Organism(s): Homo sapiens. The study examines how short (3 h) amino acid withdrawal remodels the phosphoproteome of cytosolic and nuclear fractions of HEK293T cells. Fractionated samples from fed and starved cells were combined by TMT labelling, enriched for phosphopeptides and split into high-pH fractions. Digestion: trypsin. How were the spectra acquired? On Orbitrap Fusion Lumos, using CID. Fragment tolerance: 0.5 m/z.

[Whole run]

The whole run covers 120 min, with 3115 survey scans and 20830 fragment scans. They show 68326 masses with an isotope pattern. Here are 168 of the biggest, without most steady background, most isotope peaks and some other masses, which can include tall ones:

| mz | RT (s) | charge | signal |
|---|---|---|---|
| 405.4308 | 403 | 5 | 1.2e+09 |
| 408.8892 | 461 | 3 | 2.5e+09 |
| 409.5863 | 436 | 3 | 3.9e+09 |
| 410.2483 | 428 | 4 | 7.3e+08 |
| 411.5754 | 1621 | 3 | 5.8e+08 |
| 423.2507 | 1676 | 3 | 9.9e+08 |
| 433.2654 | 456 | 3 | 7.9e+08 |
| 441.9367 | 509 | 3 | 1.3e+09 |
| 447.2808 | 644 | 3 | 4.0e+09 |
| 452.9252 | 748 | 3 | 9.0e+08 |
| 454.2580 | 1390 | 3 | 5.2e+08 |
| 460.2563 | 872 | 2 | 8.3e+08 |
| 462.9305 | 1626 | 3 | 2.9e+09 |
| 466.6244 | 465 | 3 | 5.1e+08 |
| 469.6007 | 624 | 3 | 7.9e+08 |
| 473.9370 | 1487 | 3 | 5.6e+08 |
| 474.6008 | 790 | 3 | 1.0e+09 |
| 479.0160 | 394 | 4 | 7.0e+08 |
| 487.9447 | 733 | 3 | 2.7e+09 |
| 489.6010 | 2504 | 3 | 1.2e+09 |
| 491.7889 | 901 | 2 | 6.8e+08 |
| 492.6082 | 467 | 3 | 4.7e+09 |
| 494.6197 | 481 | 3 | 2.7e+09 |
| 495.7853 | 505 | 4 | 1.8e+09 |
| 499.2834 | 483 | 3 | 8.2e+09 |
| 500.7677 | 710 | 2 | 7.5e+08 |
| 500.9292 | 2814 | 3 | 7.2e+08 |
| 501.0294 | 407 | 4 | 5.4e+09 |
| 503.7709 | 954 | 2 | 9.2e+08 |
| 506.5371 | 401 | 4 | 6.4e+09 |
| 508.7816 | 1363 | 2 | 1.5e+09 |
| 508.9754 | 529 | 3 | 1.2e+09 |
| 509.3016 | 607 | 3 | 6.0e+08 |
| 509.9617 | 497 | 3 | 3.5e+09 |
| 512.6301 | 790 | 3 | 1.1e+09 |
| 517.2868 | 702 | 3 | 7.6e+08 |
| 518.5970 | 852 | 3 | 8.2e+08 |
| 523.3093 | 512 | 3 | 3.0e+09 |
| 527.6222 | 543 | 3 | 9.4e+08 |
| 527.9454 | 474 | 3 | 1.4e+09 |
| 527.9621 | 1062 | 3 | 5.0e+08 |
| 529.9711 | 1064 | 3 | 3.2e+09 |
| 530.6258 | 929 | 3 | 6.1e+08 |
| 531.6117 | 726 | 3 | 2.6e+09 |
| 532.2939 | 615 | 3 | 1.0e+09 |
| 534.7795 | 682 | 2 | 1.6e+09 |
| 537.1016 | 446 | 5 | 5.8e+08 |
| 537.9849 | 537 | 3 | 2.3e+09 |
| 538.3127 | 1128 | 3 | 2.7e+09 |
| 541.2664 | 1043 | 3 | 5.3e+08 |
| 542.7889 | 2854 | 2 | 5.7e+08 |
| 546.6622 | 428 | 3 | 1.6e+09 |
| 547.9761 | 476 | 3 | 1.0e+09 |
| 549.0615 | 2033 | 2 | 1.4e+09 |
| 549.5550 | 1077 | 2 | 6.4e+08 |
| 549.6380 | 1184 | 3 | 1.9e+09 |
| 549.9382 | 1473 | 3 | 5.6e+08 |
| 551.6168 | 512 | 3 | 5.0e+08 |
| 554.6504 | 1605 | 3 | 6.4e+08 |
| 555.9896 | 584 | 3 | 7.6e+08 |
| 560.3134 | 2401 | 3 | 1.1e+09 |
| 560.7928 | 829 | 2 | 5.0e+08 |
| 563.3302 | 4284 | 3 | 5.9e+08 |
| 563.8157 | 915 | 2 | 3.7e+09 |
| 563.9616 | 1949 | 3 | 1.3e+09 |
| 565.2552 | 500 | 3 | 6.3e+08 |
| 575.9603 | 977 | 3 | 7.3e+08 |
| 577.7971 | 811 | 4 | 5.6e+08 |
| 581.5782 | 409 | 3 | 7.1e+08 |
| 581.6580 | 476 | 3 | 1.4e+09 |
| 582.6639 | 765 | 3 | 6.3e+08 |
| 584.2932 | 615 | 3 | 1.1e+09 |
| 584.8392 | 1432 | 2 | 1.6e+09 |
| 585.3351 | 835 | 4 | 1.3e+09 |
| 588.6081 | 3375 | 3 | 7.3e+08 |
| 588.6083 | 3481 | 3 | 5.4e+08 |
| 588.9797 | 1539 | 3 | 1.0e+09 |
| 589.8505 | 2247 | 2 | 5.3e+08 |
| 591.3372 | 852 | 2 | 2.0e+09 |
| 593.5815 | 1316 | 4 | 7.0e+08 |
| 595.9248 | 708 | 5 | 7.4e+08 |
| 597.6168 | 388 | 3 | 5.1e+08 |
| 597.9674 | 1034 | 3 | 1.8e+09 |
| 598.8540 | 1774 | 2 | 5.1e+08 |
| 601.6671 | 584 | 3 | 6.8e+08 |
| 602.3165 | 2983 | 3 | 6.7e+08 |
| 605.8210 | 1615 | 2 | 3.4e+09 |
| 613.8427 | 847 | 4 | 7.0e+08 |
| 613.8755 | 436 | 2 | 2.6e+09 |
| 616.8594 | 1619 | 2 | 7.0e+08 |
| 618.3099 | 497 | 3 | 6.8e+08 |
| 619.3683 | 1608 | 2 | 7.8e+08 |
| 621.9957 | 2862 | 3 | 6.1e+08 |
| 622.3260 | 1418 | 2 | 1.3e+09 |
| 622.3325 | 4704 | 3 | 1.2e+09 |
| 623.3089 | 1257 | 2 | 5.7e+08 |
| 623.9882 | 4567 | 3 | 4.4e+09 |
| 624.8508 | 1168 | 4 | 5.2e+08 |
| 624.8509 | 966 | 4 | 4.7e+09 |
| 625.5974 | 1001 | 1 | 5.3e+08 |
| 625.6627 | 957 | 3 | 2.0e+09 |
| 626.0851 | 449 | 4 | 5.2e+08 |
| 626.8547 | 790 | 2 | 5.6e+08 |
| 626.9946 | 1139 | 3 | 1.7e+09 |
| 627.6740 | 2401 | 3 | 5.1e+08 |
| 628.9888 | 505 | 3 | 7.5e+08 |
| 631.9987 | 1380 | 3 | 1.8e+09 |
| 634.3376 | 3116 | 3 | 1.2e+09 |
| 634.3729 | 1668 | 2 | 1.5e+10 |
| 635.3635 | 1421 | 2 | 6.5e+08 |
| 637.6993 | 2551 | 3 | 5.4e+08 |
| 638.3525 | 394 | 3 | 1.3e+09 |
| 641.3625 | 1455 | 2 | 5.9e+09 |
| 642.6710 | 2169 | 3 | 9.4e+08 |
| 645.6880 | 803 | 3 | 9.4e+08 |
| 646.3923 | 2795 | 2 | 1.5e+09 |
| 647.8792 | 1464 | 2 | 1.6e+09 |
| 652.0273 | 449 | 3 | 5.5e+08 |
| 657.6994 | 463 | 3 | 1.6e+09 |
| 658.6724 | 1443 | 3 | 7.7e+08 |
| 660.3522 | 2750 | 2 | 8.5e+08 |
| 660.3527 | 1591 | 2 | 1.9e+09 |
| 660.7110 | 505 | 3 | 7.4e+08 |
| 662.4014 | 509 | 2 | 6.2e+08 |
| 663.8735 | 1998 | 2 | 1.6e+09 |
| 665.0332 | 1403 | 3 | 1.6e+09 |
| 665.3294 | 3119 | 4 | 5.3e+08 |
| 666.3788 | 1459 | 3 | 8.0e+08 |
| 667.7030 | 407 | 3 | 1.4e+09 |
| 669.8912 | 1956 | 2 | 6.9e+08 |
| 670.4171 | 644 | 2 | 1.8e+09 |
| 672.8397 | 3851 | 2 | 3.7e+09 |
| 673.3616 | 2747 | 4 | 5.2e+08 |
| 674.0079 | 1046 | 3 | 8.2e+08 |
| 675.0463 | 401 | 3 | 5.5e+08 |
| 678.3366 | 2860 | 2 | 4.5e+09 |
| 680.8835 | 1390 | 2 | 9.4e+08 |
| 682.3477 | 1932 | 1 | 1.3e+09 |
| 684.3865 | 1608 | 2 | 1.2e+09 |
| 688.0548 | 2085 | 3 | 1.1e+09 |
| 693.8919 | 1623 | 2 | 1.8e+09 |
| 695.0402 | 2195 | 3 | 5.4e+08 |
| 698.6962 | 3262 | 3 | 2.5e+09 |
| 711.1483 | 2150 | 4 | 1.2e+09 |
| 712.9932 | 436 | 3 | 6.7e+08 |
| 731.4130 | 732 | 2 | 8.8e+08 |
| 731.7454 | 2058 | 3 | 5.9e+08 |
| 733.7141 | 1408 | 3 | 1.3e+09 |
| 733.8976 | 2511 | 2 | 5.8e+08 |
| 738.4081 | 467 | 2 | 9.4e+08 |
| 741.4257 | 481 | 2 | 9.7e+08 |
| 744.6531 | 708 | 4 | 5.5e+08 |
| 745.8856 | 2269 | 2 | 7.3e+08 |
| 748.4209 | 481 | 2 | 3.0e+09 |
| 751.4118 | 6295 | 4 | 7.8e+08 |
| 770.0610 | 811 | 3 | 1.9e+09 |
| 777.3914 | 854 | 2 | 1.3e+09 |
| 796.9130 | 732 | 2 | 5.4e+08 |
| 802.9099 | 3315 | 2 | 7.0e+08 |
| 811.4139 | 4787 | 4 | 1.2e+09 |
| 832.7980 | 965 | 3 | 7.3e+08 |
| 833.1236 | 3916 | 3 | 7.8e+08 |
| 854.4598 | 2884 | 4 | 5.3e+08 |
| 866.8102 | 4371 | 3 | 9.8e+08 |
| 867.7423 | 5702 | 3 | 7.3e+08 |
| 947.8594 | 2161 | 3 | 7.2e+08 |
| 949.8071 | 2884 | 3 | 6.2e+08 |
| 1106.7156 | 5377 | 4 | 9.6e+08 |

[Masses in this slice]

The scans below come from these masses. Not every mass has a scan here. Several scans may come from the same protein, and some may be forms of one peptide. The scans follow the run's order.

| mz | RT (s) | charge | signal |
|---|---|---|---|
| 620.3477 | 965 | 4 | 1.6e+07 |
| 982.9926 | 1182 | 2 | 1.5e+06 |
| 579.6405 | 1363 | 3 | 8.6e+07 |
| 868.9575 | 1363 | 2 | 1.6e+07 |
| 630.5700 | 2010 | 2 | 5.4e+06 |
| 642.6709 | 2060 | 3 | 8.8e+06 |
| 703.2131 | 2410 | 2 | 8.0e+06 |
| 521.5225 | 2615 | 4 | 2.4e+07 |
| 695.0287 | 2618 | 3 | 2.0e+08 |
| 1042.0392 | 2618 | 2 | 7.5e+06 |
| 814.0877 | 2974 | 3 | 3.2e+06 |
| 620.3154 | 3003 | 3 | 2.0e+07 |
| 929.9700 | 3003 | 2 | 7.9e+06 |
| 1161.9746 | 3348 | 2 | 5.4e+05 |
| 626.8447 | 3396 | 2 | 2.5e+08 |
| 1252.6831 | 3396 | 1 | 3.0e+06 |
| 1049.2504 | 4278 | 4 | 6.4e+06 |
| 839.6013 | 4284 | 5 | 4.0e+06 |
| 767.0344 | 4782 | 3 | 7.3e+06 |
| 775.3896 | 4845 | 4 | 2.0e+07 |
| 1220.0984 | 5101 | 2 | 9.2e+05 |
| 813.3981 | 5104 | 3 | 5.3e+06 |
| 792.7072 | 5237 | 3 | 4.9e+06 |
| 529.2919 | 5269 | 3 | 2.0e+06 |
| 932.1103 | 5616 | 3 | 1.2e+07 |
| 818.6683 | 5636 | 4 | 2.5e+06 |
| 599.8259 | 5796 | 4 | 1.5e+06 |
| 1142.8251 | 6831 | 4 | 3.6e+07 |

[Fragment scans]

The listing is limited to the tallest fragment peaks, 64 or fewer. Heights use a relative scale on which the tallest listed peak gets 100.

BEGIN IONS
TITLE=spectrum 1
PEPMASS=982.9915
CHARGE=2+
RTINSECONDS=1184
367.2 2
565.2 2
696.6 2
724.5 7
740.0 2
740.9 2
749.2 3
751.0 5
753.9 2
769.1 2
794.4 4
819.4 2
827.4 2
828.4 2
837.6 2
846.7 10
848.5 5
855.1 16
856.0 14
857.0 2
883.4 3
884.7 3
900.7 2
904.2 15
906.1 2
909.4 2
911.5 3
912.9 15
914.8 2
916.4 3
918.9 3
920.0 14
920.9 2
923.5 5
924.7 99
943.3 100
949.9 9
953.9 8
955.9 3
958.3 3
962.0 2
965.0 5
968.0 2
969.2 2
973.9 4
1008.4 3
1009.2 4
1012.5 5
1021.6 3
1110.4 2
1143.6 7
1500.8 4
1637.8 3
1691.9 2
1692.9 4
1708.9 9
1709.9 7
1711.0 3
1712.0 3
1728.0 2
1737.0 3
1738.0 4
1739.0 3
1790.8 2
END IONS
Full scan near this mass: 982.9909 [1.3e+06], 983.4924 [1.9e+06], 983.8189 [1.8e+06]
Fragment assignments:
| m/z | ion |
|---|---|
| 565.2 | y5 |
| 749.2 | y7 |
| 943.3 | y9 |
| 1110.4 | y10 |
| 367.2 | b1 |
| 724.5 | b2 |
| 1790.8 | b12 |
| 828.4 | y8-H2O |
| 1012.5 | y10-H3PO4 |
| 1143.6 | y11-H3PO4 |
| 1500.8 | y12-H3PO4 |
| 751.0 | y12-H3PO4++ |
| 924.7 | b4-H3PO4 |
| 1021.6 | b5-H3PO4 |
| 1692.9 | b12-H3PO4 |
| 696.6 | a2 |
| 846.7 | b12-H3PO4++ or y8 |
| 973.9 | parent-H2O++ |
Candidate: (tmt)-HK(tmt)MS(ph)PPPSGFGER
Match confidence: confident
Other possibilities: none
Source protein: Isoform 2 of Ribonucleoprotein PTB-binding 1 (RAVER1, Q8IY67-2)

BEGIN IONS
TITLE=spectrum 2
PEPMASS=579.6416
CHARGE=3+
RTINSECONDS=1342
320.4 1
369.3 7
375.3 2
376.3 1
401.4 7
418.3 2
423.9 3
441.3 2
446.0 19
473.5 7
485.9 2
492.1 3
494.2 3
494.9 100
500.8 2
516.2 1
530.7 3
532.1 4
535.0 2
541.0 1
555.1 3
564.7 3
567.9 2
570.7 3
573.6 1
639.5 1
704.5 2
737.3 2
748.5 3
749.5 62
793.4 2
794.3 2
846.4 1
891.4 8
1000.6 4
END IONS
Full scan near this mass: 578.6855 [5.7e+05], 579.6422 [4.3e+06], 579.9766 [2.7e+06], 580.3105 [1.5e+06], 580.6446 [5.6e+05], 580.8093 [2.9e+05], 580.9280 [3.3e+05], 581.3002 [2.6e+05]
Fragment assignments:
| m/z | ion |
|---|---|
| 473.5 | y2 |
| 369.3 | y4++ |
| 891.4 | y6 |
| 494.9 | y7++ |
| 441.3 | b3 |
| 749.5 | b6 |
| 375.3 | b6++ |
| 423.9 | b7++ |
| 1000.6 | b9 |
| 639.5 | y4-H3PO4 |
| 446.0 | y7-H3PO4++ |
Candidate: (tmt)-PGGPPNPPGPS(ph)PK(tmt)
Match confidence: confident
Other possibilities: none
Source protein: Protein Wiz (WIZ, O95785)

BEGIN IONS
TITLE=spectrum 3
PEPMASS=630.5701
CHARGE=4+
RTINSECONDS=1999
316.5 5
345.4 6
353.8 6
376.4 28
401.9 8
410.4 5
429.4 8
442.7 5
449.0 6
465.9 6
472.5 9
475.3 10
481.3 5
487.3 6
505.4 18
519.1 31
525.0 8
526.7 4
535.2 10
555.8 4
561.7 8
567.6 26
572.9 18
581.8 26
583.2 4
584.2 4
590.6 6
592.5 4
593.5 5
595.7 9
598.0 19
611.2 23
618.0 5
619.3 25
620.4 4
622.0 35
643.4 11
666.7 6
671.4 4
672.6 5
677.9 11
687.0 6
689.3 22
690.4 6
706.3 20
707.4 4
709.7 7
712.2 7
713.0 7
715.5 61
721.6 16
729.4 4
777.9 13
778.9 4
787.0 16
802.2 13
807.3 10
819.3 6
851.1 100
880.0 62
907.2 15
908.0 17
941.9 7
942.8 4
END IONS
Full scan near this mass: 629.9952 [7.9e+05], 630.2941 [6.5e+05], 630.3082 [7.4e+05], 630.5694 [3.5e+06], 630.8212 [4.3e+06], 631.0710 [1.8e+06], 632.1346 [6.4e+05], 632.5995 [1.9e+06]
Fragment assignments:
| m/z | ion |
|---|---|
| 376.4 | y1 |
| 505.4 | y2 |
| 619.3 | y3 |
| 706.3 | y4 |
| 819.3 | y5 |
| 618.0 | y9++ |
| 643.4 | b7++ |
| 687.0 | b8++ |
| 787.0 | b10++ |
| 851.1 | b11++ |
| 487.3 | y2-H2O |
| 689.3 | y4-NH3 |
| 472.5 | b5-H3PO4++ |
| 677.9 | b8-H2O++ |
| 721.6 | b9-H2O++ |
| 777.9 | b10-H2O++ |
| 802.2 | b11-H3PO4++ |
| 620.4 | y3 isotope |
| 690.4 | y4-NH3 isotope |
| 707.4 | y4 isotope |
Candidate: (tmt)-DGDK(tmt)S(ph)PM(ox)SSLQISNEK(tmt)
Match confidence: likely
Other possibilities: (tmt)-DGDK(tmt)SPM(ox)S(ph)SLQISNEK(tmt), unlikely; (tmt)-DGDK(tmt)SPM(ox)SS(ph)LQISNEK(tmt), unlikely
Same sequence; the site is what is uncertain.
Source protein: Death domain-associated protein 6 (DAXX, Q9UER7)

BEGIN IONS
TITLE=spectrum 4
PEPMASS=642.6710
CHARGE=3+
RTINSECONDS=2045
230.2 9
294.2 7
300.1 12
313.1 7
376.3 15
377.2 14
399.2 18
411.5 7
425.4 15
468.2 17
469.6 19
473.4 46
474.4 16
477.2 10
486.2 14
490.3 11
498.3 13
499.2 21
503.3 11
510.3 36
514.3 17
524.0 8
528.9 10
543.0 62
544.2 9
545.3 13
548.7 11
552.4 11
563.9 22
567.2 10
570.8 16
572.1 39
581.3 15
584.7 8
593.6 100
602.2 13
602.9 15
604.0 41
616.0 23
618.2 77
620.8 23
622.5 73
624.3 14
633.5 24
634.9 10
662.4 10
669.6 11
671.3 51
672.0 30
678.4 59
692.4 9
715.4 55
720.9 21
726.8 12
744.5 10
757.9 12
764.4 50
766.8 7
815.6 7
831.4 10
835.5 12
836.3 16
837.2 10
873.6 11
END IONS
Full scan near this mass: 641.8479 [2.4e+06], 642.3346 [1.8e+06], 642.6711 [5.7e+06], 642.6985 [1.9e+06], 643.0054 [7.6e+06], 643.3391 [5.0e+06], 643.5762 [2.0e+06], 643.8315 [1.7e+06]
Fragment assignments:
| m/z | ion |
|---|---|
| 376.3 | y1 |
| 473.4 | y2 |
| 552.4 | y7++ |
| 620.8 | y8++ |
| 671.3 | y9++ |
| 720.9 | y10++ |
| 764.4 | y11++ |
| 510.3 | y11+++ |
| 543.0 | y12+++ |
| 300.1 | b3 |
| 399.2 | b4 |
| 486.2 | b5 |
| 490.3 | b9++ |
| 572.1 | y8-H3PO4++ |
| 622.5 | y9-H3PO4++ |
| 715.4 | y11-H3PO4++ |
| 468.2 | b5-H2O |
| 567.2 | b6-H2O |
| 678.4 | b13-H3PO4++ |
| 766.8 | b14-H2O++ |
| 474.4 | y2 isotope |
Candidate: (ac)-AADVSVTHRPPLS(ph)PK(tmt)
Match confidence: confident
Other possibilities: none
Source protein: Isoform 2 of Ribonucleoprotein PTB-binding 1 (RAVER1, Q8IY67-2) (or a close relative)

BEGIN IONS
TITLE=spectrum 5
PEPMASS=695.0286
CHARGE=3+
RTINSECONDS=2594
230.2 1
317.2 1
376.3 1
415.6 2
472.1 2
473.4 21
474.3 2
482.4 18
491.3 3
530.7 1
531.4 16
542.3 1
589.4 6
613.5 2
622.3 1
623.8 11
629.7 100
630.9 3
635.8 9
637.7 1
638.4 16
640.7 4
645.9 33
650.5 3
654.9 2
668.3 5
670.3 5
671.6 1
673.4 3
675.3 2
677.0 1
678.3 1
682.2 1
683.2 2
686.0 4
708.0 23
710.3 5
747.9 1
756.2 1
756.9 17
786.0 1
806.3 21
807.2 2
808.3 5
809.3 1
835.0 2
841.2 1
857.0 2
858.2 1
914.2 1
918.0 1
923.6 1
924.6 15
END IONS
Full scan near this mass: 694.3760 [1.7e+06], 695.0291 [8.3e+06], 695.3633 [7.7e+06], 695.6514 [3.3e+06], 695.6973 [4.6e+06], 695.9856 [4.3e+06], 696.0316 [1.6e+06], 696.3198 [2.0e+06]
Fragment assignments:
| m/z | ion |
|---|---|
| 473.4 | y2 |
| 808.3 | y5 |
| 531.4 | y7++ |
| 806.3 | b12++ |
| 710.3 | y5-H3PO4 |
| 835.0 | y13-H3PO4++ |
| 924.6 | b7-H3PO4 |
| 589.4 | b9-H3PO4++ |
| 673.4 | b11-H3PO4++ |
| 756.9 | b12-H3PO4++ |
| 482.4 | y7-H3PO4++ or y11-H3PO4+++ |
| 629.7 | b9-H2O++ or b9-NH3++ |
| 638.4 | b9++ or b4-NH3 |
| 474.3 | y2 isotope |
| 809.3 | y5 isotope |
Candidate: (tmt)-SPQLSLS(ph)PRPAS(ph)PK(tmt)
Match confidence: likely
Other possibilities: (tmt)-S(ph)PQLSLSPRPAS(ph)PK(tmt), unlikely; (tmt)-SPQLS(ph)LSPRPAS(ph)PK(tmt), unlikely
Same sequence; the site is what is uncertain.
Source protein: Protein Wiz (WIZ, O95785)

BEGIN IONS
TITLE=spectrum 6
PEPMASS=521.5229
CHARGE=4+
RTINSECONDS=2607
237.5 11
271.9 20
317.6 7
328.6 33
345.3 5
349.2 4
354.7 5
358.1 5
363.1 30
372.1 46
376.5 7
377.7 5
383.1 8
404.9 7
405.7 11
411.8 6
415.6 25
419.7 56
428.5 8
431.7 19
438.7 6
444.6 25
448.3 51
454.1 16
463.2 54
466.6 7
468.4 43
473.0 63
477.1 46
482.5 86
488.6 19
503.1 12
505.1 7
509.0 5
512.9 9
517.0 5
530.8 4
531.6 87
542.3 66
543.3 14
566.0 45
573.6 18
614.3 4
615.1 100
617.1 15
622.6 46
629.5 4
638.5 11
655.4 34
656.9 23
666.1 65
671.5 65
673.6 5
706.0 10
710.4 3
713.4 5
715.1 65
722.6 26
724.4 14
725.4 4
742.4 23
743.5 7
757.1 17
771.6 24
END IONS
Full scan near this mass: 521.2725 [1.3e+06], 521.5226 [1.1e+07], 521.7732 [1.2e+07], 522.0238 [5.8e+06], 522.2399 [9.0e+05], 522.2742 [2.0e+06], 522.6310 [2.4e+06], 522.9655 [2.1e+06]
Fragment assignments:
| m/z | ion |
|---|---|
| 531.6 | y7++ |
| 615.1 | y8++ |
| 671.5 | y9++ |
| 448.3 | y9+++ |
| 715.1 | y10++ |
| 477.1 | y10+++ |
| 771.6 | y11++ |
| 655.4 | b4 |
| 742.4 | b5 |
| 638.5 | b9++ |
| 710.4 | y5-H3PO4 |
| 706.0 | y10-H2O++ |
| 724.4 | b5-H2O |
| 673.6 | b11-H3PO4++ |
| 757.1 | b12-H3PO4++ |
| 271.9 | y3-H3PO4++ or b3++ |
| 542.3 | b3 or y3-H3PO4 |
| 722.6 | b11++ or y11-H3PO4++ |
| 743.5 | b5 isotope |
Candidate: (tmt)-SPQLSLS(ph)PRPAS(ph)PK(tmt)
Match confidence: confident
Other possibilities: none
Source protein: Protein Wiz (WIZ, O95785)

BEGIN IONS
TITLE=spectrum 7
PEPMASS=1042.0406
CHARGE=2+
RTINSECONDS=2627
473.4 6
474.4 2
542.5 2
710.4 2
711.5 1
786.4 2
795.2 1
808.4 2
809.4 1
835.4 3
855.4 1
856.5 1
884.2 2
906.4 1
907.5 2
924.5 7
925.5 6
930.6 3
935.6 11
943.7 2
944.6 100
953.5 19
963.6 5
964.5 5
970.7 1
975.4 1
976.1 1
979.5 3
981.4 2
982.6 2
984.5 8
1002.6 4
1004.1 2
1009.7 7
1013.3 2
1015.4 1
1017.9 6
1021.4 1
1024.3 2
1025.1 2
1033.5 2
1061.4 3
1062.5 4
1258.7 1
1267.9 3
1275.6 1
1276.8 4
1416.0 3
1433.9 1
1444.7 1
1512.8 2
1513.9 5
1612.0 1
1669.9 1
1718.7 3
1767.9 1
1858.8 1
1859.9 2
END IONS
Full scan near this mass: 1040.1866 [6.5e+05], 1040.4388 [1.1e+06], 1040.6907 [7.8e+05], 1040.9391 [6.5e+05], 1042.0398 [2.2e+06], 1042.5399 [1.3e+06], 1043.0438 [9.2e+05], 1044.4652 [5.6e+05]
Fragment assignments:
| m/z | ion |
|---|---|
| 473.4 | y2 |
| 1061.4 | y7 |
| 710.4 | y5-H3PO4 |
| 963.6 | y7-H3PO4 |
| 924.5 | b7-H3PO4 |
| 1512.8 | b12-H3PO4 |
| 474.4 | y2 isotope |
Candidate: (tmt)-SPQLSLS(ph)PRPAS(ph)PK(tmt)
Match confidence: possible
Other possibilities: (tmt)-SPQLS(ph)LSPRPAS(ph)PK(tmt), unlikely; (tmt)-S(ph)PQLSLSPRPAS(ph)PK(tmt), unlikely
Same sequence; the site is what is uncertain.
Source protein: Protein Wiz (WIZ, O95785)

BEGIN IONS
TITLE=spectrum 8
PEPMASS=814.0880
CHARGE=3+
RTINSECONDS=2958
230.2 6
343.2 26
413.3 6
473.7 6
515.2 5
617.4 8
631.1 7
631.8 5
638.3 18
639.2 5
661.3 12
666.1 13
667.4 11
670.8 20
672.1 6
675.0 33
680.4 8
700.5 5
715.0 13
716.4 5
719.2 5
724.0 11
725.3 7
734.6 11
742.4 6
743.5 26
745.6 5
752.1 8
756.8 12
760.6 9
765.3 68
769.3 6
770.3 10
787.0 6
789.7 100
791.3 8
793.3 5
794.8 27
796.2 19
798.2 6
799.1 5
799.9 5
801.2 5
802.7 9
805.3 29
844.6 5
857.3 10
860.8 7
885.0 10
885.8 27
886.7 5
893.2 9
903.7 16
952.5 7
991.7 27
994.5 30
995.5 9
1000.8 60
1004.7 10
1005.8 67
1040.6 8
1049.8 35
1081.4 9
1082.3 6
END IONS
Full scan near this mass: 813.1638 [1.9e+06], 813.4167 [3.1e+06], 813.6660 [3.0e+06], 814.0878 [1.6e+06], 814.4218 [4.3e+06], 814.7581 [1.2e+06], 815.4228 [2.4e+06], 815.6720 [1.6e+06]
Fragment assignments:
| m/z | ion |
|---|---|
| 796.2 | y8 |
| 994.5 | y10 |
| 1081.4 | y11 |
| 743.5 | y15++ |
| 1000.8 | y20++ |
| 1049.8 | y21++ |
| 343.2 | b1 |
| 680.4 | b11++ |
| 724.0 | b12++ |
| 1040.6 | y21-H2O++ |
| 770.3 | b6-H2O |
| 857.3 | b7-H3PO4 |
| 675.0 | b12-H3PO4++ |
| 715.0 | b12-H2O++ |
| 638.3 | y6 or y13++ |
| 903.7 | y18++ or y19-H3PO4++ |
| 995.5 | y10 isotope |
| 1082.3 | y11 isotope |
Candidate: (tmt)-LPPPPGS(ph)PLGHSPTASPPPTAR
Match confidence: probable
Other possibilities: none
Source protein: Protein Wiz (WIZ, O95785)

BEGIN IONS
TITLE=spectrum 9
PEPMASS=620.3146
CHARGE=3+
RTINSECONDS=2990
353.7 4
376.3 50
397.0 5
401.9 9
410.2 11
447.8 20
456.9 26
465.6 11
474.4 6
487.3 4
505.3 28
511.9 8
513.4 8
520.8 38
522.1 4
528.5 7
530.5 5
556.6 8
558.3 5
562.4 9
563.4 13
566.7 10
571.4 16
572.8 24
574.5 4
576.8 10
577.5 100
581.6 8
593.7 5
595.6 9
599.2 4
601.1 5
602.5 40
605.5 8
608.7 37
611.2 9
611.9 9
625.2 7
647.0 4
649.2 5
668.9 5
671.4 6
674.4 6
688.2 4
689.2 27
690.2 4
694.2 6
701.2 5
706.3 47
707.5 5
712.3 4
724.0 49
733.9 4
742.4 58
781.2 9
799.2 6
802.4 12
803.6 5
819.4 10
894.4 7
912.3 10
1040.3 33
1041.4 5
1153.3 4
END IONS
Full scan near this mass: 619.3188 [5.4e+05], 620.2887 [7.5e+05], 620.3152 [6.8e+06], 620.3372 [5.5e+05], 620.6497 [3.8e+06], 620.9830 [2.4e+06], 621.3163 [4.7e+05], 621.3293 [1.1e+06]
Fragment assignments:
| m/z | ion |
|---|---|
| 376.3 | y1 |
| 505.3 | y2 |
| 706.3 | y4 |
| 353.7 | y4++ |
| 819.4 | y5 |
| 410.2 | y5++ |
| 474.4 | y6++ |
| 574.5 | y8++ |
| 397.0 | b1 |
| 625.2 | b3 |
| 712.3 | b4 |
| 799.2 | b5 |
| 912.3 | b6 |
| 456.9 | b6++ |
| 1040.3 | b7 |
| 520.8 | b7++ |
| 577.5 | b8++ |
| 742.4 | b11++ |
| 487.3 | y2-H2O |
| 689.2 | y4-NH3 |
| 802.4 | y5-NH3 |
| 694.2 | b4-H2O |
| 701.2 | b5-H3PO4 |
| 781.2 | b5-H2O |
| 894.4 | b6-H2O |
| 447.8 | b6-H2O++ |
| 511.9 | b7-H2O++ |
| 528.5 | b8-H3PO4++ |
| 611.9 | b9-H2O++ |
| 690.2 | y4-NH3 isotope |
| 707.5 | y4 isotope |
| 803.6 | y5-NH3 isotope |
| 1041.4 | b7 isotope |
Candidate: (tmt)-S(ph)PMSSLQISNEK(tmt)
Match confidence: probable
Other possibilities: none
Source protein: Death domain-associated protein 6 (DAXX, Q9UER7)

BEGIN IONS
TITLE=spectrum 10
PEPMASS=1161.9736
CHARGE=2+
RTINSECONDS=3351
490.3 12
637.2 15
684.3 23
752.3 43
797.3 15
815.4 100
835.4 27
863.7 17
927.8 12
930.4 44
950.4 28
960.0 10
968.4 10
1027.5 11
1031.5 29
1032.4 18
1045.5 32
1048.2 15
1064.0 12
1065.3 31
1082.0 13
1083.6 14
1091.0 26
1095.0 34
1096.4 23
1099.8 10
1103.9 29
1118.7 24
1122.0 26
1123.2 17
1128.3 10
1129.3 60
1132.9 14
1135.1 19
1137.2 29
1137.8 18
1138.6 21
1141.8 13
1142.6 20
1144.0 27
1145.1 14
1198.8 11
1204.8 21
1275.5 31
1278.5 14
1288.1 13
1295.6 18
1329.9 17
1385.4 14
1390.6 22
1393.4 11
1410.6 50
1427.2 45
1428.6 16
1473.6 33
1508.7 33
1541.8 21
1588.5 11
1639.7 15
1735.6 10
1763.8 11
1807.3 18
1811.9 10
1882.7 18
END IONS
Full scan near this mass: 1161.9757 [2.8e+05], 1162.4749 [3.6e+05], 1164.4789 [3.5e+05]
Fragment assignments:
| m/z | ion |
|---|---|
| 684.3 | y6 |
| 815.4 | y7 |
| 930.4 | y8 |
| 1045.5 | y9 |
| 1275.5 | y11 |
| 1390.6 | y12 |
| 490.3 | b2 |
| 752.3 | b4 |
| 1278.5 | b8 |
| 1393.4 | b9 |
| 1508.7 | b10 |
| 1639.7 | b11 |
| 797.3 | y7-H2O |
| 1473.6 | y13-H3PO4 |
| 1588.5 | y14-H3PO4 |
| 1735.6 | y15-H3PO4 |
| 1882.7 | y16-H3PO4 |
| 835.4 | b5-H3PO4 |
| 950.4 | b6-H3PO4 |
| 1295.6 | b9-H3PO4 |
| 1410.6 | b10-H3PO4 |
| 1031.5 | b15++ or b6-NH3 |
Candidate: (tmt)-IFFDT(ph)DDDDDMPHSTSR
Match confidence: confident
Other possibilities: none
Source protein: E3 ubiquitin-protein ligase Praja-1 (PJA1, Q8NG27)

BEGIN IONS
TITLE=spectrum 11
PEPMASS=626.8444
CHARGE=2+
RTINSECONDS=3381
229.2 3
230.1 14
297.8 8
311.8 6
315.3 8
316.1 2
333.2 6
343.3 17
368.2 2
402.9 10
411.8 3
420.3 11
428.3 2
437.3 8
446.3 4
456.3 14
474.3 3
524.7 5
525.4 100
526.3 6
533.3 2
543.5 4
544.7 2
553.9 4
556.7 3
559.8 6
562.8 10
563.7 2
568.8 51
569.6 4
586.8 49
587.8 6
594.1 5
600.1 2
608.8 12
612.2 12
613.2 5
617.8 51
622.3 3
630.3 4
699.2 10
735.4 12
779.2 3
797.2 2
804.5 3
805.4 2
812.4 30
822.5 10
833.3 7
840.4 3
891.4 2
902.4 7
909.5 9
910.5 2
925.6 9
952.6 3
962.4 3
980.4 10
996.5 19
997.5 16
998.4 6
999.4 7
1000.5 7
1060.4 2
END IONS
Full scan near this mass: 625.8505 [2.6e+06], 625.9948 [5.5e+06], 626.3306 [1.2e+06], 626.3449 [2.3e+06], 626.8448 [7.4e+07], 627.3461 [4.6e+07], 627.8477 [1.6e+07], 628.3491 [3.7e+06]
Fragment assignments:
| m/z | ion |
|---|---|
| 333.2 | y3 |
| 420.3 | y4 |
| 533.3 | y5 |
| 630.3 | y6 |
| 343.3 | b1 |
| 456.3 | b2 |
| 229.2 | y2-NH3 |
| 612.2 | y6-H2O |
| 699.2 | y7-H3PO4 |
| 779.2 | y7-H2O |
| 812.4 | y8-H3PO4 |
| 525.4 | b3-H3PO4 |
| 622.3 | b4-H3PO4 |
| 735.4 | b5-H3PO4 |
| 822.5 | b6-H3PO4 |
| 902.4 | b6-H2O |
| 909.5 | b7-H3PO4 |
| 980.4 | b8-H3PO4 |
| 1060.4 | b8-H2O |
| 315.3 | a1 |
| 428.3 | a2 |
| 617.8 | parent-H2O++ |
| 526.3 | b3-H3PO4 isotope |
| 613.2 | y6-H2O isotope |
Candidate: (tmt)-LLS(ph)PLSSAR
Match confidence: confident
Other possibilities: none
Source protein: Isoform 2 of Ribonucleoprotein PTB-binding 1 (RAVER1, Q8IY67-2)

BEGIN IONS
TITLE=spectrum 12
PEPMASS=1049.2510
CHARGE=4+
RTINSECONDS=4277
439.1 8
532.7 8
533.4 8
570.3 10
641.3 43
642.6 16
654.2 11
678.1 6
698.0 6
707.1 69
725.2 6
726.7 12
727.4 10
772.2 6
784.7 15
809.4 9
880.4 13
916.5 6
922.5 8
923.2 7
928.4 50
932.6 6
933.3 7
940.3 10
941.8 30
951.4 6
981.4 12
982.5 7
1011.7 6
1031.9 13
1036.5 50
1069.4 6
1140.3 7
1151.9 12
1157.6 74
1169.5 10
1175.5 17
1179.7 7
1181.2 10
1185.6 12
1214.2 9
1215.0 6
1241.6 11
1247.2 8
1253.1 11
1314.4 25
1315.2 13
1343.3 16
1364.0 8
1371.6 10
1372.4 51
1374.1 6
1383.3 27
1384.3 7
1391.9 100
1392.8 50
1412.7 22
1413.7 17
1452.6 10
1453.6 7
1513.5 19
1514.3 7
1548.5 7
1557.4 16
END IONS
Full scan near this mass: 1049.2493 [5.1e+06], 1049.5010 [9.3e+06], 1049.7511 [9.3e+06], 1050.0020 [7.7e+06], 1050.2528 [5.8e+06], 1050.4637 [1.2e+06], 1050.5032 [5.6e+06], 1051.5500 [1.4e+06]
Fragment assignments:
| m/z | ion |
|---|---|
| 654.2 | y5 |
| 725.2 | y6 |
| 940.3 | y8 |
| 1069.4 | y9 |
| 1140.3 | y10 |
| 1452.6 | y13 |
| 726.7 | y13++ |
| 1343.3 | y25++ |
| 1391.9 | y26++ |
| 928.4 | y26+++ |
| 1513.5 | y28++ |
| 570.3 | b3 |
| 641.3 | b4 |
| 809.4 | b6 |
| 880.4 | b7 |
| 981.4 | b8 |
| 1169.5 | b10 |
| 1412.7 | b12 |
| 1157.6 | b21++ |
| 1314.4 | b24++ |
| 1371.6 | b25++ |
| 1214.2 | b22++ or y22++ |
| 982.5 | b8 isotope |
| 1413.7 | b12 isotope |
| 1453.6 | y13 isotope |
Candidate: (tmt)-LNLAPAATTSNEPSGNNPPTHLSLDPTNAENTASQS(ph)PR
Match confidence: probable
Other possibilities: (tmt)-LNLAPAATTSNEPSGNNPPTHLSLDPTNAENTAS(ph)QSPR, unlikely
Same sequence; the site is what is uncertain.
Source protein: Death domain-associated protein 6 (DAXX, Q9UER7)

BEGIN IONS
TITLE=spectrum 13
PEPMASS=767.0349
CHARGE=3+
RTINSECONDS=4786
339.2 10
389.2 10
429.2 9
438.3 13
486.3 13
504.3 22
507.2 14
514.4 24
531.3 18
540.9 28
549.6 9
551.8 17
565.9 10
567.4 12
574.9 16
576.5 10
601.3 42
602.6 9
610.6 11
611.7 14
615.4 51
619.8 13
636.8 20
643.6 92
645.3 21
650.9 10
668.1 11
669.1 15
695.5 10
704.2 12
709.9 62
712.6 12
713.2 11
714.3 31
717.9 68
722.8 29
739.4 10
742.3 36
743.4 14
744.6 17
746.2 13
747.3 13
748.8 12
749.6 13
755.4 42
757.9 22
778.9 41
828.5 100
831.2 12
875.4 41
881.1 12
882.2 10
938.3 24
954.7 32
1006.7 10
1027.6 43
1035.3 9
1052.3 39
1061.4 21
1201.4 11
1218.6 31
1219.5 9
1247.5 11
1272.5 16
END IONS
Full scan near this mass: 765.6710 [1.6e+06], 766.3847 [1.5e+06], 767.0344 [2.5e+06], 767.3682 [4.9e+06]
Fragment assignments:
| m/z | ion |
|---|---|
| 389.2 | y3 |
| 504.3 | y4 |
| 714.3 | y6 |
| 938.3 | y8 |
| 1052.3 | y9 |
| 576.5 | y10++ |
| 619.8 | y11++ |
| 712.6 | y12++ |
| 645.3 | b4 |
| 746.2 | b5 |
| 875.4 | b6 |
| 1061.4 | b7 |
| 1247.5 | b9 |
| 709.9 | b11++ |
| 1035.3 | y9-NH3 |
| 778.9 | y14-H3PO4++ |
| 615.4 | b9-H2O++ |
Candidate: (tmt)-QMGVTEWSVNGS(ph)PIDTLR
Match confidence: confident
Other possibilities: none
Source protein: Protein Wiz (WIZ, O95785)

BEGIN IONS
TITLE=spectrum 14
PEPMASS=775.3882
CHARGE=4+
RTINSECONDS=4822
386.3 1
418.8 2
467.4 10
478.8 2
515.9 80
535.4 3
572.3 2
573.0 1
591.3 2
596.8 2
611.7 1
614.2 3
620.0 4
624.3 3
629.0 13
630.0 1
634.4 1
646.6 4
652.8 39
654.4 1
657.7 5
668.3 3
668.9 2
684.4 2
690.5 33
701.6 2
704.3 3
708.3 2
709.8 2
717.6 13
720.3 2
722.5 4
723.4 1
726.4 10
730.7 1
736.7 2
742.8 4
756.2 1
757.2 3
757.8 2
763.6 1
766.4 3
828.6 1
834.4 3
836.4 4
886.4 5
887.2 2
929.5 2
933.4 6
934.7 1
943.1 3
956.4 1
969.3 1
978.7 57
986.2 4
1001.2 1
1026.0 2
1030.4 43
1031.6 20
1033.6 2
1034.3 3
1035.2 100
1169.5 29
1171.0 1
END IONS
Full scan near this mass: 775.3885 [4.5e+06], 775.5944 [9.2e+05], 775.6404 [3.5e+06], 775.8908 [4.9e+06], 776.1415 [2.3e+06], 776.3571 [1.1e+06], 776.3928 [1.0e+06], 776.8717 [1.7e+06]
Fragment assignments: none made
Candidate: none found

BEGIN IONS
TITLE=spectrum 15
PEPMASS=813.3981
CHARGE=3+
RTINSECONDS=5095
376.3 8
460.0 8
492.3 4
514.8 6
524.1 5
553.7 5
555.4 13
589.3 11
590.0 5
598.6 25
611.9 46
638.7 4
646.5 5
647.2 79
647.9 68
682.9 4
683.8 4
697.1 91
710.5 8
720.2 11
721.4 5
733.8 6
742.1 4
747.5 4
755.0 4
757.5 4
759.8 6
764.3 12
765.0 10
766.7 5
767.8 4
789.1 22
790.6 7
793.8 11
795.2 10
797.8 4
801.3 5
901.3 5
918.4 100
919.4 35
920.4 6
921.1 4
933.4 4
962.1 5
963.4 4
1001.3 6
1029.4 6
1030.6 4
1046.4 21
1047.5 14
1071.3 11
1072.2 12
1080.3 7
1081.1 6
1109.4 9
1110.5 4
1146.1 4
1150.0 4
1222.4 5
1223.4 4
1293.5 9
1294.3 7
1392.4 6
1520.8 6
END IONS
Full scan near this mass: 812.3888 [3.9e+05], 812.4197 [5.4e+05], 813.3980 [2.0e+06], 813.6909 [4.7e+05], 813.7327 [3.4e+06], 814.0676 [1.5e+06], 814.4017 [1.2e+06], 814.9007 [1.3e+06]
Fragment assignments:
| m/z | ion |
|---|---|
| 720.2 | y6 |
| 918.4 | y8 |
| 1046.4 | y9 |
| 492.3 | b2 |
| 1109.4 | b7 |
| 555.4 | b7++ |
| 1222.4 | b8 |
| 611.9 | b8++ |
| 1293.5 | b9 |
| 647.2 | b9++ |
| 697.1 | b10++ |
| 1029.4 | y9-NH3 |
| 598.6 | b9-H3PO4++ |
| 721.4 | y6 isotope |
| 919.4 | y8 isotope |
| 1030.6 | y9-NH3 isotope |
| 1047.5 | y9 isotope |
| 1110.5 | b7 isotope |
| 1223.4 | b8 isotope |
| 1294.3 | b9 isotope |
Candidate: (tmt)-VYSSS(ph)EFLAVQPTPTFAER
Match confidence: possible
Other possibilities: (tmt)-VYSS(ph)SEFLAVQPTPTFAER, unlikely; (tmt)-VYS(ph)SSEFLAVQPTPTFAER, unlikely
Same sequence; the site is what is uncertain.
Source protein: Microtubule-associated serine/threonine-protein kinase 3 (MAST3, O60307)

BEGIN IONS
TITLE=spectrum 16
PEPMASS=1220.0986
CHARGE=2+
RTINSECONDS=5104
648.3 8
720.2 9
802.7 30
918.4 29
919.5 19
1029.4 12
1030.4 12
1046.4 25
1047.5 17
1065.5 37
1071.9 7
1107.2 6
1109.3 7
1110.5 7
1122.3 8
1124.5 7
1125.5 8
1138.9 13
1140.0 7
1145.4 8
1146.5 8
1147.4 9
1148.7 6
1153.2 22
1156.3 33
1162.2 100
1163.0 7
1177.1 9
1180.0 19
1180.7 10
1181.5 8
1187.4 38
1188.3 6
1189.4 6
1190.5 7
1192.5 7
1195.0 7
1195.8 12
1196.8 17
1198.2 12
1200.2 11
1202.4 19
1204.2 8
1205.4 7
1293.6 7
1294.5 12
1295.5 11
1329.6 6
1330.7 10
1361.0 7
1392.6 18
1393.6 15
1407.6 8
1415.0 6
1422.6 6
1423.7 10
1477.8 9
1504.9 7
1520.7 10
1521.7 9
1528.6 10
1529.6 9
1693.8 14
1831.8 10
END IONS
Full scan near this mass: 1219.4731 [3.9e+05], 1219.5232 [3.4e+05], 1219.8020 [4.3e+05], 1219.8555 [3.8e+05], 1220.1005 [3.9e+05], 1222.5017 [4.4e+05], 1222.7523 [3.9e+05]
Fragment assignments:
| m/z | ion |
|---|---|
| 720.2 | y6 |
| 918.4 | y8 |
| 1146.5 | y10 |
| 1330.7 | y12 |
| 1477.8 | y13 |
| 1693.8 | y15 |
| 1109.3 | b7 |
| 1293.6 | b9 |
| 1392.6 | b10 |
| 1029.4 | y9-H2O |
| 648.3 | b4-H3PO4 |
| 1124.5 | b8-H3PO4 |
| 1195.8 | b9-H3PO4 |
| 1294.5 | b10-H3PO4 |
| 1423.7 | b11-H3PO4 |
| 1520.7 | b12-H3PO4 |
| 919.5 | y8 isotope |
| 1295.5 | b10-H3PO4 isotope |
| 1393.6 | b10 isotope |
Candidate: (tmt)-VYSS(ph)SEFLAVQ(deam)PTPTFAER
Match confidence: possible
Other possibilities: (tmt)-VYSS(ph)SEFLAVQPTPTFAER isolated at M+1, unlikely; (tmt)-VYS(ph)SSEFLAVQPTPTFAER isolated at M+1, unlikely; (tmt)-VYSSS(ph)EFLAVQPTPTFAER isolated at M+1, unlikely
Source protein: Microtubule-associated serine/threonine-protein kinase 3 (MAST3, O60307)

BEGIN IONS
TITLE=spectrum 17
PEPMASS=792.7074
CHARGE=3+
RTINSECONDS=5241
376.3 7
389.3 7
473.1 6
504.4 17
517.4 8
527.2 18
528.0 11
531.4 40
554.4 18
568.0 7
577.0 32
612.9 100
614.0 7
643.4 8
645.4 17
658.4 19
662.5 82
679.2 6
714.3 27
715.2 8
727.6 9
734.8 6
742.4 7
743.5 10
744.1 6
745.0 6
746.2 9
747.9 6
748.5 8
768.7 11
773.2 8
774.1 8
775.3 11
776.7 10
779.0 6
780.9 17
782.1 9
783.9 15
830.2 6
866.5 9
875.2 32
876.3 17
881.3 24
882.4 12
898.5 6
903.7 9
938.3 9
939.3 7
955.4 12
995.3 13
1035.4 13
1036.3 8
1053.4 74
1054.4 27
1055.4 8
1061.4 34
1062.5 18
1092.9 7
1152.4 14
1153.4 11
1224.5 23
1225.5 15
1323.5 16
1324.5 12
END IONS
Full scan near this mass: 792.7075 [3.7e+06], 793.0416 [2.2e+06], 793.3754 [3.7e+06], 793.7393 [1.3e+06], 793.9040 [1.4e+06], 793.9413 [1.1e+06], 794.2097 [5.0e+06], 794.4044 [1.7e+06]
Fragment assignments:
| m/z | ion |
|---|---|
| 389.3 | y3 |
| 504.4 | y4 |
| 714.3 | y6 |
| 881.3 | y7 |
| 938.3 | y8 |
| 1053.4 | y9 |
| 527.2 | y9++ |
| 1152.4 | y10 |
| 577.0 | y10++ |
| 658.4 | y11++ |
| 866.5 | y14++ |
| 645.4 | b4 |
| 746.2 | b5 |
| 875.2 | b6 |
| 1061.4 | b7 |
| 531.4 | b7++ |
| 1224.5 | b8 |
| 612.9 | b8++ |
| 1323.5 | b9 |
| 662.5 | b9++ |
| 748.5 | b11++ |
| 955.4 | y9-H3PO4 |
| 742.4 | y12-H2O++ |
| 528.0 | y10-H3PO4++ or b3-H2O |
| 715.2 | y6 isotope |
| 876.3 | b6 isotope |
| 882.4 | y7 isotope |
| 1054.4 | y9 isotope |
| 1062.5 | b7 isotope |
| 1153.4 | y10 isotope |
| 1225.5 | b8 isotope |
| 1324.5 | b9 isotope |
Candidate: (tmt)-QMGVTEWYVN(deam)GS(ph)PIDTLR
Match confidence: probable
Other possibilities: none
Source protein: Protein Wiz (WIZ, O95785)

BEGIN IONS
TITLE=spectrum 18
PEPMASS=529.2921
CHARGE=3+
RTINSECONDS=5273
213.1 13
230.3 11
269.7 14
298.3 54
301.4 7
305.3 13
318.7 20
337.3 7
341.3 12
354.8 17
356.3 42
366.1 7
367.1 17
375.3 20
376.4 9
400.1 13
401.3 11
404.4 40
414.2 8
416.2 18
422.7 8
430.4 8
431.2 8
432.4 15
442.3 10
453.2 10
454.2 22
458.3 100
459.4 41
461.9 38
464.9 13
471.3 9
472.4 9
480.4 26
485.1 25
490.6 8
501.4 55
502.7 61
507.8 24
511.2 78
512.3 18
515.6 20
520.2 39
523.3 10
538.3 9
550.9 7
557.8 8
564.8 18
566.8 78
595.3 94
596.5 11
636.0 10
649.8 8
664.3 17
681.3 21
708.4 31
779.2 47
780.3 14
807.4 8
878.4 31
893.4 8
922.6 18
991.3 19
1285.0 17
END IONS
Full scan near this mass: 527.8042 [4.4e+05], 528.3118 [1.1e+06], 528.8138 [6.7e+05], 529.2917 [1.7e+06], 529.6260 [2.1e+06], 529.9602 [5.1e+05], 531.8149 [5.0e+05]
Fragment assignments:
| m/z | ion |
|---|---|
| 458.3 | y4 |
| 595.3 | y5 |
| 298.3 | y5++ |
| 708.4 | y6 |
| 354.8 | y6++ |
| 807.4 | y7 |
| 404.4 | y7++ |
| 922.6 | y8 |
| 461.9 | y8++ |
| 566.8 | y10++ |
| 454.2 | b2 |
| 664.3 | b4 |
| 779.2 | b5 |
| 878.4 | b6 |
| 991.3 | b7 |
| 564.8 | b8++ |
| 649.8 | b10++ |
| 356.3 | b2-H3PO4 |
| 681.3 | b5-H3PO4 |
| 893.4 | b7-H3PO4 |
| 459.4 | y4 isotope |
| 596.5 | y5 isotope |
| 780.3 | b5 isotope |
Candidate: (tmt)-GS(ph)PIDVLHGLIR
Match confidence: confident
Other possibilities: none
Source protein: a variant or close relative of Protein Wiz (WIZ, O95785)

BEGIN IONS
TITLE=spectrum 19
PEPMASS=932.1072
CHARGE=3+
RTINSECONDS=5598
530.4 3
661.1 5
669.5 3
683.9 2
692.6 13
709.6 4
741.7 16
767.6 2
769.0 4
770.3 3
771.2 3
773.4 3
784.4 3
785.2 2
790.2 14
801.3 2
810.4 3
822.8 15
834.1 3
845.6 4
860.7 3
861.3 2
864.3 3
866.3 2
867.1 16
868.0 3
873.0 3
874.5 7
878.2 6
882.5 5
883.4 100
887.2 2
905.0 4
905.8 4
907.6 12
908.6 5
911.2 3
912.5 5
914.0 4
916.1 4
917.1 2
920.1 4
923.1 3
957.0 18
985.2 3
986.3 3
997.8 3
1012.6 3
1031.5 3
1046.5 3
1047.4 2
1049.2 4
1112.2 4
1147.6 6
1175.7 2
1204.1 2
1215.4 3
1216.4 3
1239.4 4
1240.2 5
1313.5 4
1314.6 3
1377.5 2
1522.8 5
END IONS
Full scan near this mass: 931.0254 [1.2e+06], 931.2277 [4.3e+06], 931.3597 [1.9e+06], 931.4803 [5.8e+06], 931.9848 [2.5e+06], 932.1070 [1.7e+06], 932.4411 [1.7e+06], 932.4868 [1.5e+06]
Fragment assignments: none made
Candidate: no reliable match

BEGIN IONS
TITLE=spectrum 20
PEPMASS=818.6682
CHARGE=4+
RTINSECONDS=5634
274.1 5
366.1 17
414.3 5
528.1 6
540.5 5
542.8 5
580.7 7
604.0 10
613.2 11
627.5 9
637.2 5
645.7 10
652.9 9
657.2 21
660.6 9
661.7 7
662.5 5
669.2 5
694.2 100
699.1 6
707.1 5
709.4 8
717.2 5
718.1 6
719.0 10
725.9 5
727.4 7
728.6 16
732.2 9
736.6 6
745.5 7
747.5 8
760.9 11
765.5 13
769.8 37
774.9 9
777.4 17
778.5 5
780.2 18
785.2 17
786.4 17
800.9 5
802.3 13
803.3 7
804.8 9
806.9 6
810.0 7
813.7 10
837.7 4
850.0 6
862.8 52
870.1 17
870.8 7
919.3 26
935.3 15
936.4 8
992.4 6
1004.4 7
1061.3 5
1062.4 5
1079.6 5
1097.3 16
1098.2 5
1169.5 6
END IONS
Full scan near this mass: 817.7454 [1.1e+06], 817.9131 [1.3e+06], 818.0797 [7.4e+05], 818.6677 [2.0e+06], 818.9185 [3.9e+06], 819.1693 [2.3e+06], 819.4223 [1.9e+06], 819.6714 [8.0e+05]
Fragment assignments:
| m/z | ion |
|---|---|
| 645.7 | y10++ |
| 694.2 | y11++ |
| 777.4 | y12++ |
| 862.8 | y14++ |
| 919.3 | y15++ |
| 1097.3 | y19++ |
| 760.9 | y20+++ |
| 414.3 | b2 |
| 1079.6 | b9 |
| 774.9 | b14++ |
| 728.6 | y12-H3PO4++ |
| 813.7 | y14-H3PO4++ |
| 870.1 | y15-H3PO4++ |
| 627.5 | b5-H3PO4 |
| 785.2 | y13-H3PO4++ or y22-H3PO4+++ |
Candidate: (tmt)-AIGSS(ph)PLGSGEGLLGLS(ph)PGPN(deam)GHSHLLK(tmt)
Match confidence: possible
Other possibilities: none
Source protein: Isoform 2 of Ribonucleoprotein PTB-binding 1 (RAVER1, Q8IY67-2) (or a close relative), if the peptide is right

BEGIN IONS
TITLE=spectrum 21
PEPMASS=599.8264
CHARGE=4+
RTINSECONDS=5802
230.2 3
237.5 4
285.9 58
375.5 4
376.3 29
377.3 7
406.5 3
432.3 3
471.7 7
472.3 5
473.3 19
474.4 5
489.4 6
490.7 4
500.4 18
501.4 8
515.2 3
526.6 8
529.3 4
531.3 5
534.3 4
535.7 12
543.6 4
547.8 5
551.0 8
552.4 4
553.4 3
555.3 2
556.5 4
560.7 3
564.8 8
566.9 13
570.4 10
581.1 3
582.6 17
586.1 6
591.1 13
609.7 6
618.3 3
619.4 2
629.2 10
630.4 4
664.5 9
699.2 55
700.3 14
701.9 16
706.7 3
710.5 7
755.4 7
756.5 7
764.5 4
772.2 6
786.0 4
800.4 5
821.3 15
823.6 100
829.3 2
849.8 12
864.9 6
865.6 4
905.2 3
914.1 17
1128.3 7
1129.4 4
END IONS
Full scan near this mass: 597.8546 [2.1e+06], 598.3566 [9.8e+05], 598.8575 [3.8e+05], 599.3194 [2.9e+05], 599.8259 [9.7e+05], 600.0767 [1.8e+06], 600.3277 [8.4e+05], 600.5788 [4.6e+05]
Fragment assignments:
| m/z | ion |
|---|---|
| 376.3 | y1 |
| 473.3 | y2 |
| 570.4 | y3 |
| 285.9 | y3++ |
| 756.5 | y5 |
| 535.7 | y8++ |
| 710.5 | y12++ |
| 432.3 | b2 |
| 664.5 | b11++ |
| 764.5 | b13++ |
| 821.3 | b14++ |
| 914.1 | b16++ |
| 552.4 | y3-H2O |
| 772.2 | b14-H3PO4++ |
| 849.8 | y14++ or b15++ |
| 377.3 | y1 isotope |
| 474.4 | y2 isotope |
Candidate: (tmt)-DSGPLPT(ph)PPGVSLLGEPPK(tmt)
Match confidence: likely
Other possibilities: (tmt)-DSGPLPTPPGVS(ph)LLGEPPK(tmt), unlikely
Same sequence; the site is what is uncertain.
Source protein: Isoform 2 of Ribonucleoprotein PTB-binding 1 (RAVER1, Q8IY67-2)

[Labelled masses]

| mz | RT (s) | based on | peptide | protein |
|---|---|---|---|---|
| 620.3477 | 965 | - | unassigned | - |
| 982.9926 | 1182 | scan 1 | (tmt)-HK(tmt)MS(ph)PPPSGFGER | RAVER1 |
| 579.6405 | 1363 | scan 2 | (tmt)-PGGPPNPPGPS(ph)PK(tmt) | WIZ |
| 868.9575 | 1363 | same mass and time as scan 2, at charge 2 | (tmt)-PGGPPNPPGPS(ph)PK(tmt) | WIZ |
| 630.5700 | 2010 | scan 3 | (tmt)-DGDK(tmt)S(ph)PM(ox)SSLQISNEK(tmt) (site uncertain) | DAXX |
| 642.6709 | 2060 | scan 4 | (ac)-AADVSVTHRPPLS(ph)PK(tmt) | RAVER1 (or a close relative) |
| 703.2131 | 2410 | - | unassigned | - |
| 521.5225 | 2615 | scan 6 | (tmt)-SPQLSLS(ph)PRPAS(ph)PK(tmt) | WIZ |
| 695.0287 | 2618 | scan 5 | (tmt)-SPQLSLS(ph)PRPAS(ph)PK(tmt) (site uncertain) | WIZ |
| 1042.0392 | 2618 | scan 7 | (tmt)-SPQLSLS(ph)PRPAS(ph)PK(tmt) (site uncertain) | WIZ |
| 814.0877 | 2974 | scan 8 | (tmt)-LPPPPGS(ph)PLGHSPTASPPPTAR | WIZ |
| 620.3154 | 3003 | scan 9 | (tmt)-S(ph)PMSSLQISNEK(tmt) | DAXX |
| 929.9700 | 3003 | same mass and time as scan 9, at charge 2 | (tmt)-S(ph)PMSSLQISNEK(tmt) | DAXX |
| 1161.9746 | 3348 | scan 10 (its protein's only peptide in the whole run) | (tmt)-IFFDT(ph)DDDDDMPHSTSR | PJA1 (rests on one peptide) |
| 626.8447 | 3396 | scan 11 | (tmt)-LLS(ph)PLSSAR | RAVER1 |
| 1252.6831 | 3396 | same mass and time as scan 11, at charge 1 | (tmt)-LLS(ph)PLSSAR | RAVER1 |
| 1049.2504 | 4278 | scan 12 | (tmt)-LNLAPAATTSNEPSGNNPPTHLSLDPTNAENTASQS(ph)PR (site uncertain) | DAXX |
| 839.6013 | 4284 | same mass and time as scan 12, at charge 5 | (tmt)-LNLAPAATTSNEPSGNNPPTHLSLDPTNAENTASQS(ph)PR (site uncertain) | DAXX |
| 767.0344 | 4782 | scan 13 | (tmt)-QMGVTEWSVNGS(ph)PIDTLR | WIZ |
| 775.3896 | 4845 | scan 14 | unassigned | - |
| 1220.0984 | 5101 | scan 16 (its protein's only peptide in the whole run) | (tmt)-VYSS(ph)SEFLAVQ(deam)PTPTFAER (modification uncertain) | MAST3 (rests on one peptide) |
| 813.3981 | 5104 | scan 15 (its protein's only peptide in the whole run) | (tmt)-VYSSS(ph)EFLAVQPTPTFAER (site uncertain) | MAST3 (rests on one peptide) |
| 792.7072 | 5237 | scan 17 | (tmt)-QMGVTEWYVN(deam)GS(ph)PIDTLR | WIZ |
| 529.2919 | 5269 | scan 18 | (tmt)-GS(ph)PIDVLHGLIR | a variant or close relative of WIZ |
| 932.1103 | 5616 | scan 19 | unassigned | - |
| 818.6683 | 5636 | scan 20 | (tmt)-AIGSS(ph)PLGSGEGLLGLS(ph)PGPN(deam)GHSHLLK(tmt) (uncertain) | RAVER1 (or a close relative), if the peptide is right |
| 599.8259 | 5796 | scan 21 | (tmt)-DSGPLPT(ph)PPGVSLLGEPPK(tmt) (site uncertain) | RAVER1 |
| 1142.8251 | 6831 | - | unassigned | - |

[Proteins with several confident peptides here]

- Scans 1, 4, 11 and 21: 4 peptides of Isoform 2 of Ribonucleoprotein PTB-binding 1 (RAVER1, Q8IY67-2). These scans cover residues 2-16, 482-500, 565-573 and 614-626 of its 739 residues. 1 of the peptides could also come from a close relative. Scan 20 may belong here too.
- Scans 2, 5, 6, 7, 8, 13, 17 and 18: 6 peptides of Protein Wiz (WIZ, O95785) or of its close relatives.
- Scans 3, 9 and 12: 3 peptides of Death domain-associated protein 6 (DAXX, Q9UER7). These scans cover residues 143-180 and 491-506 of its 740 residues.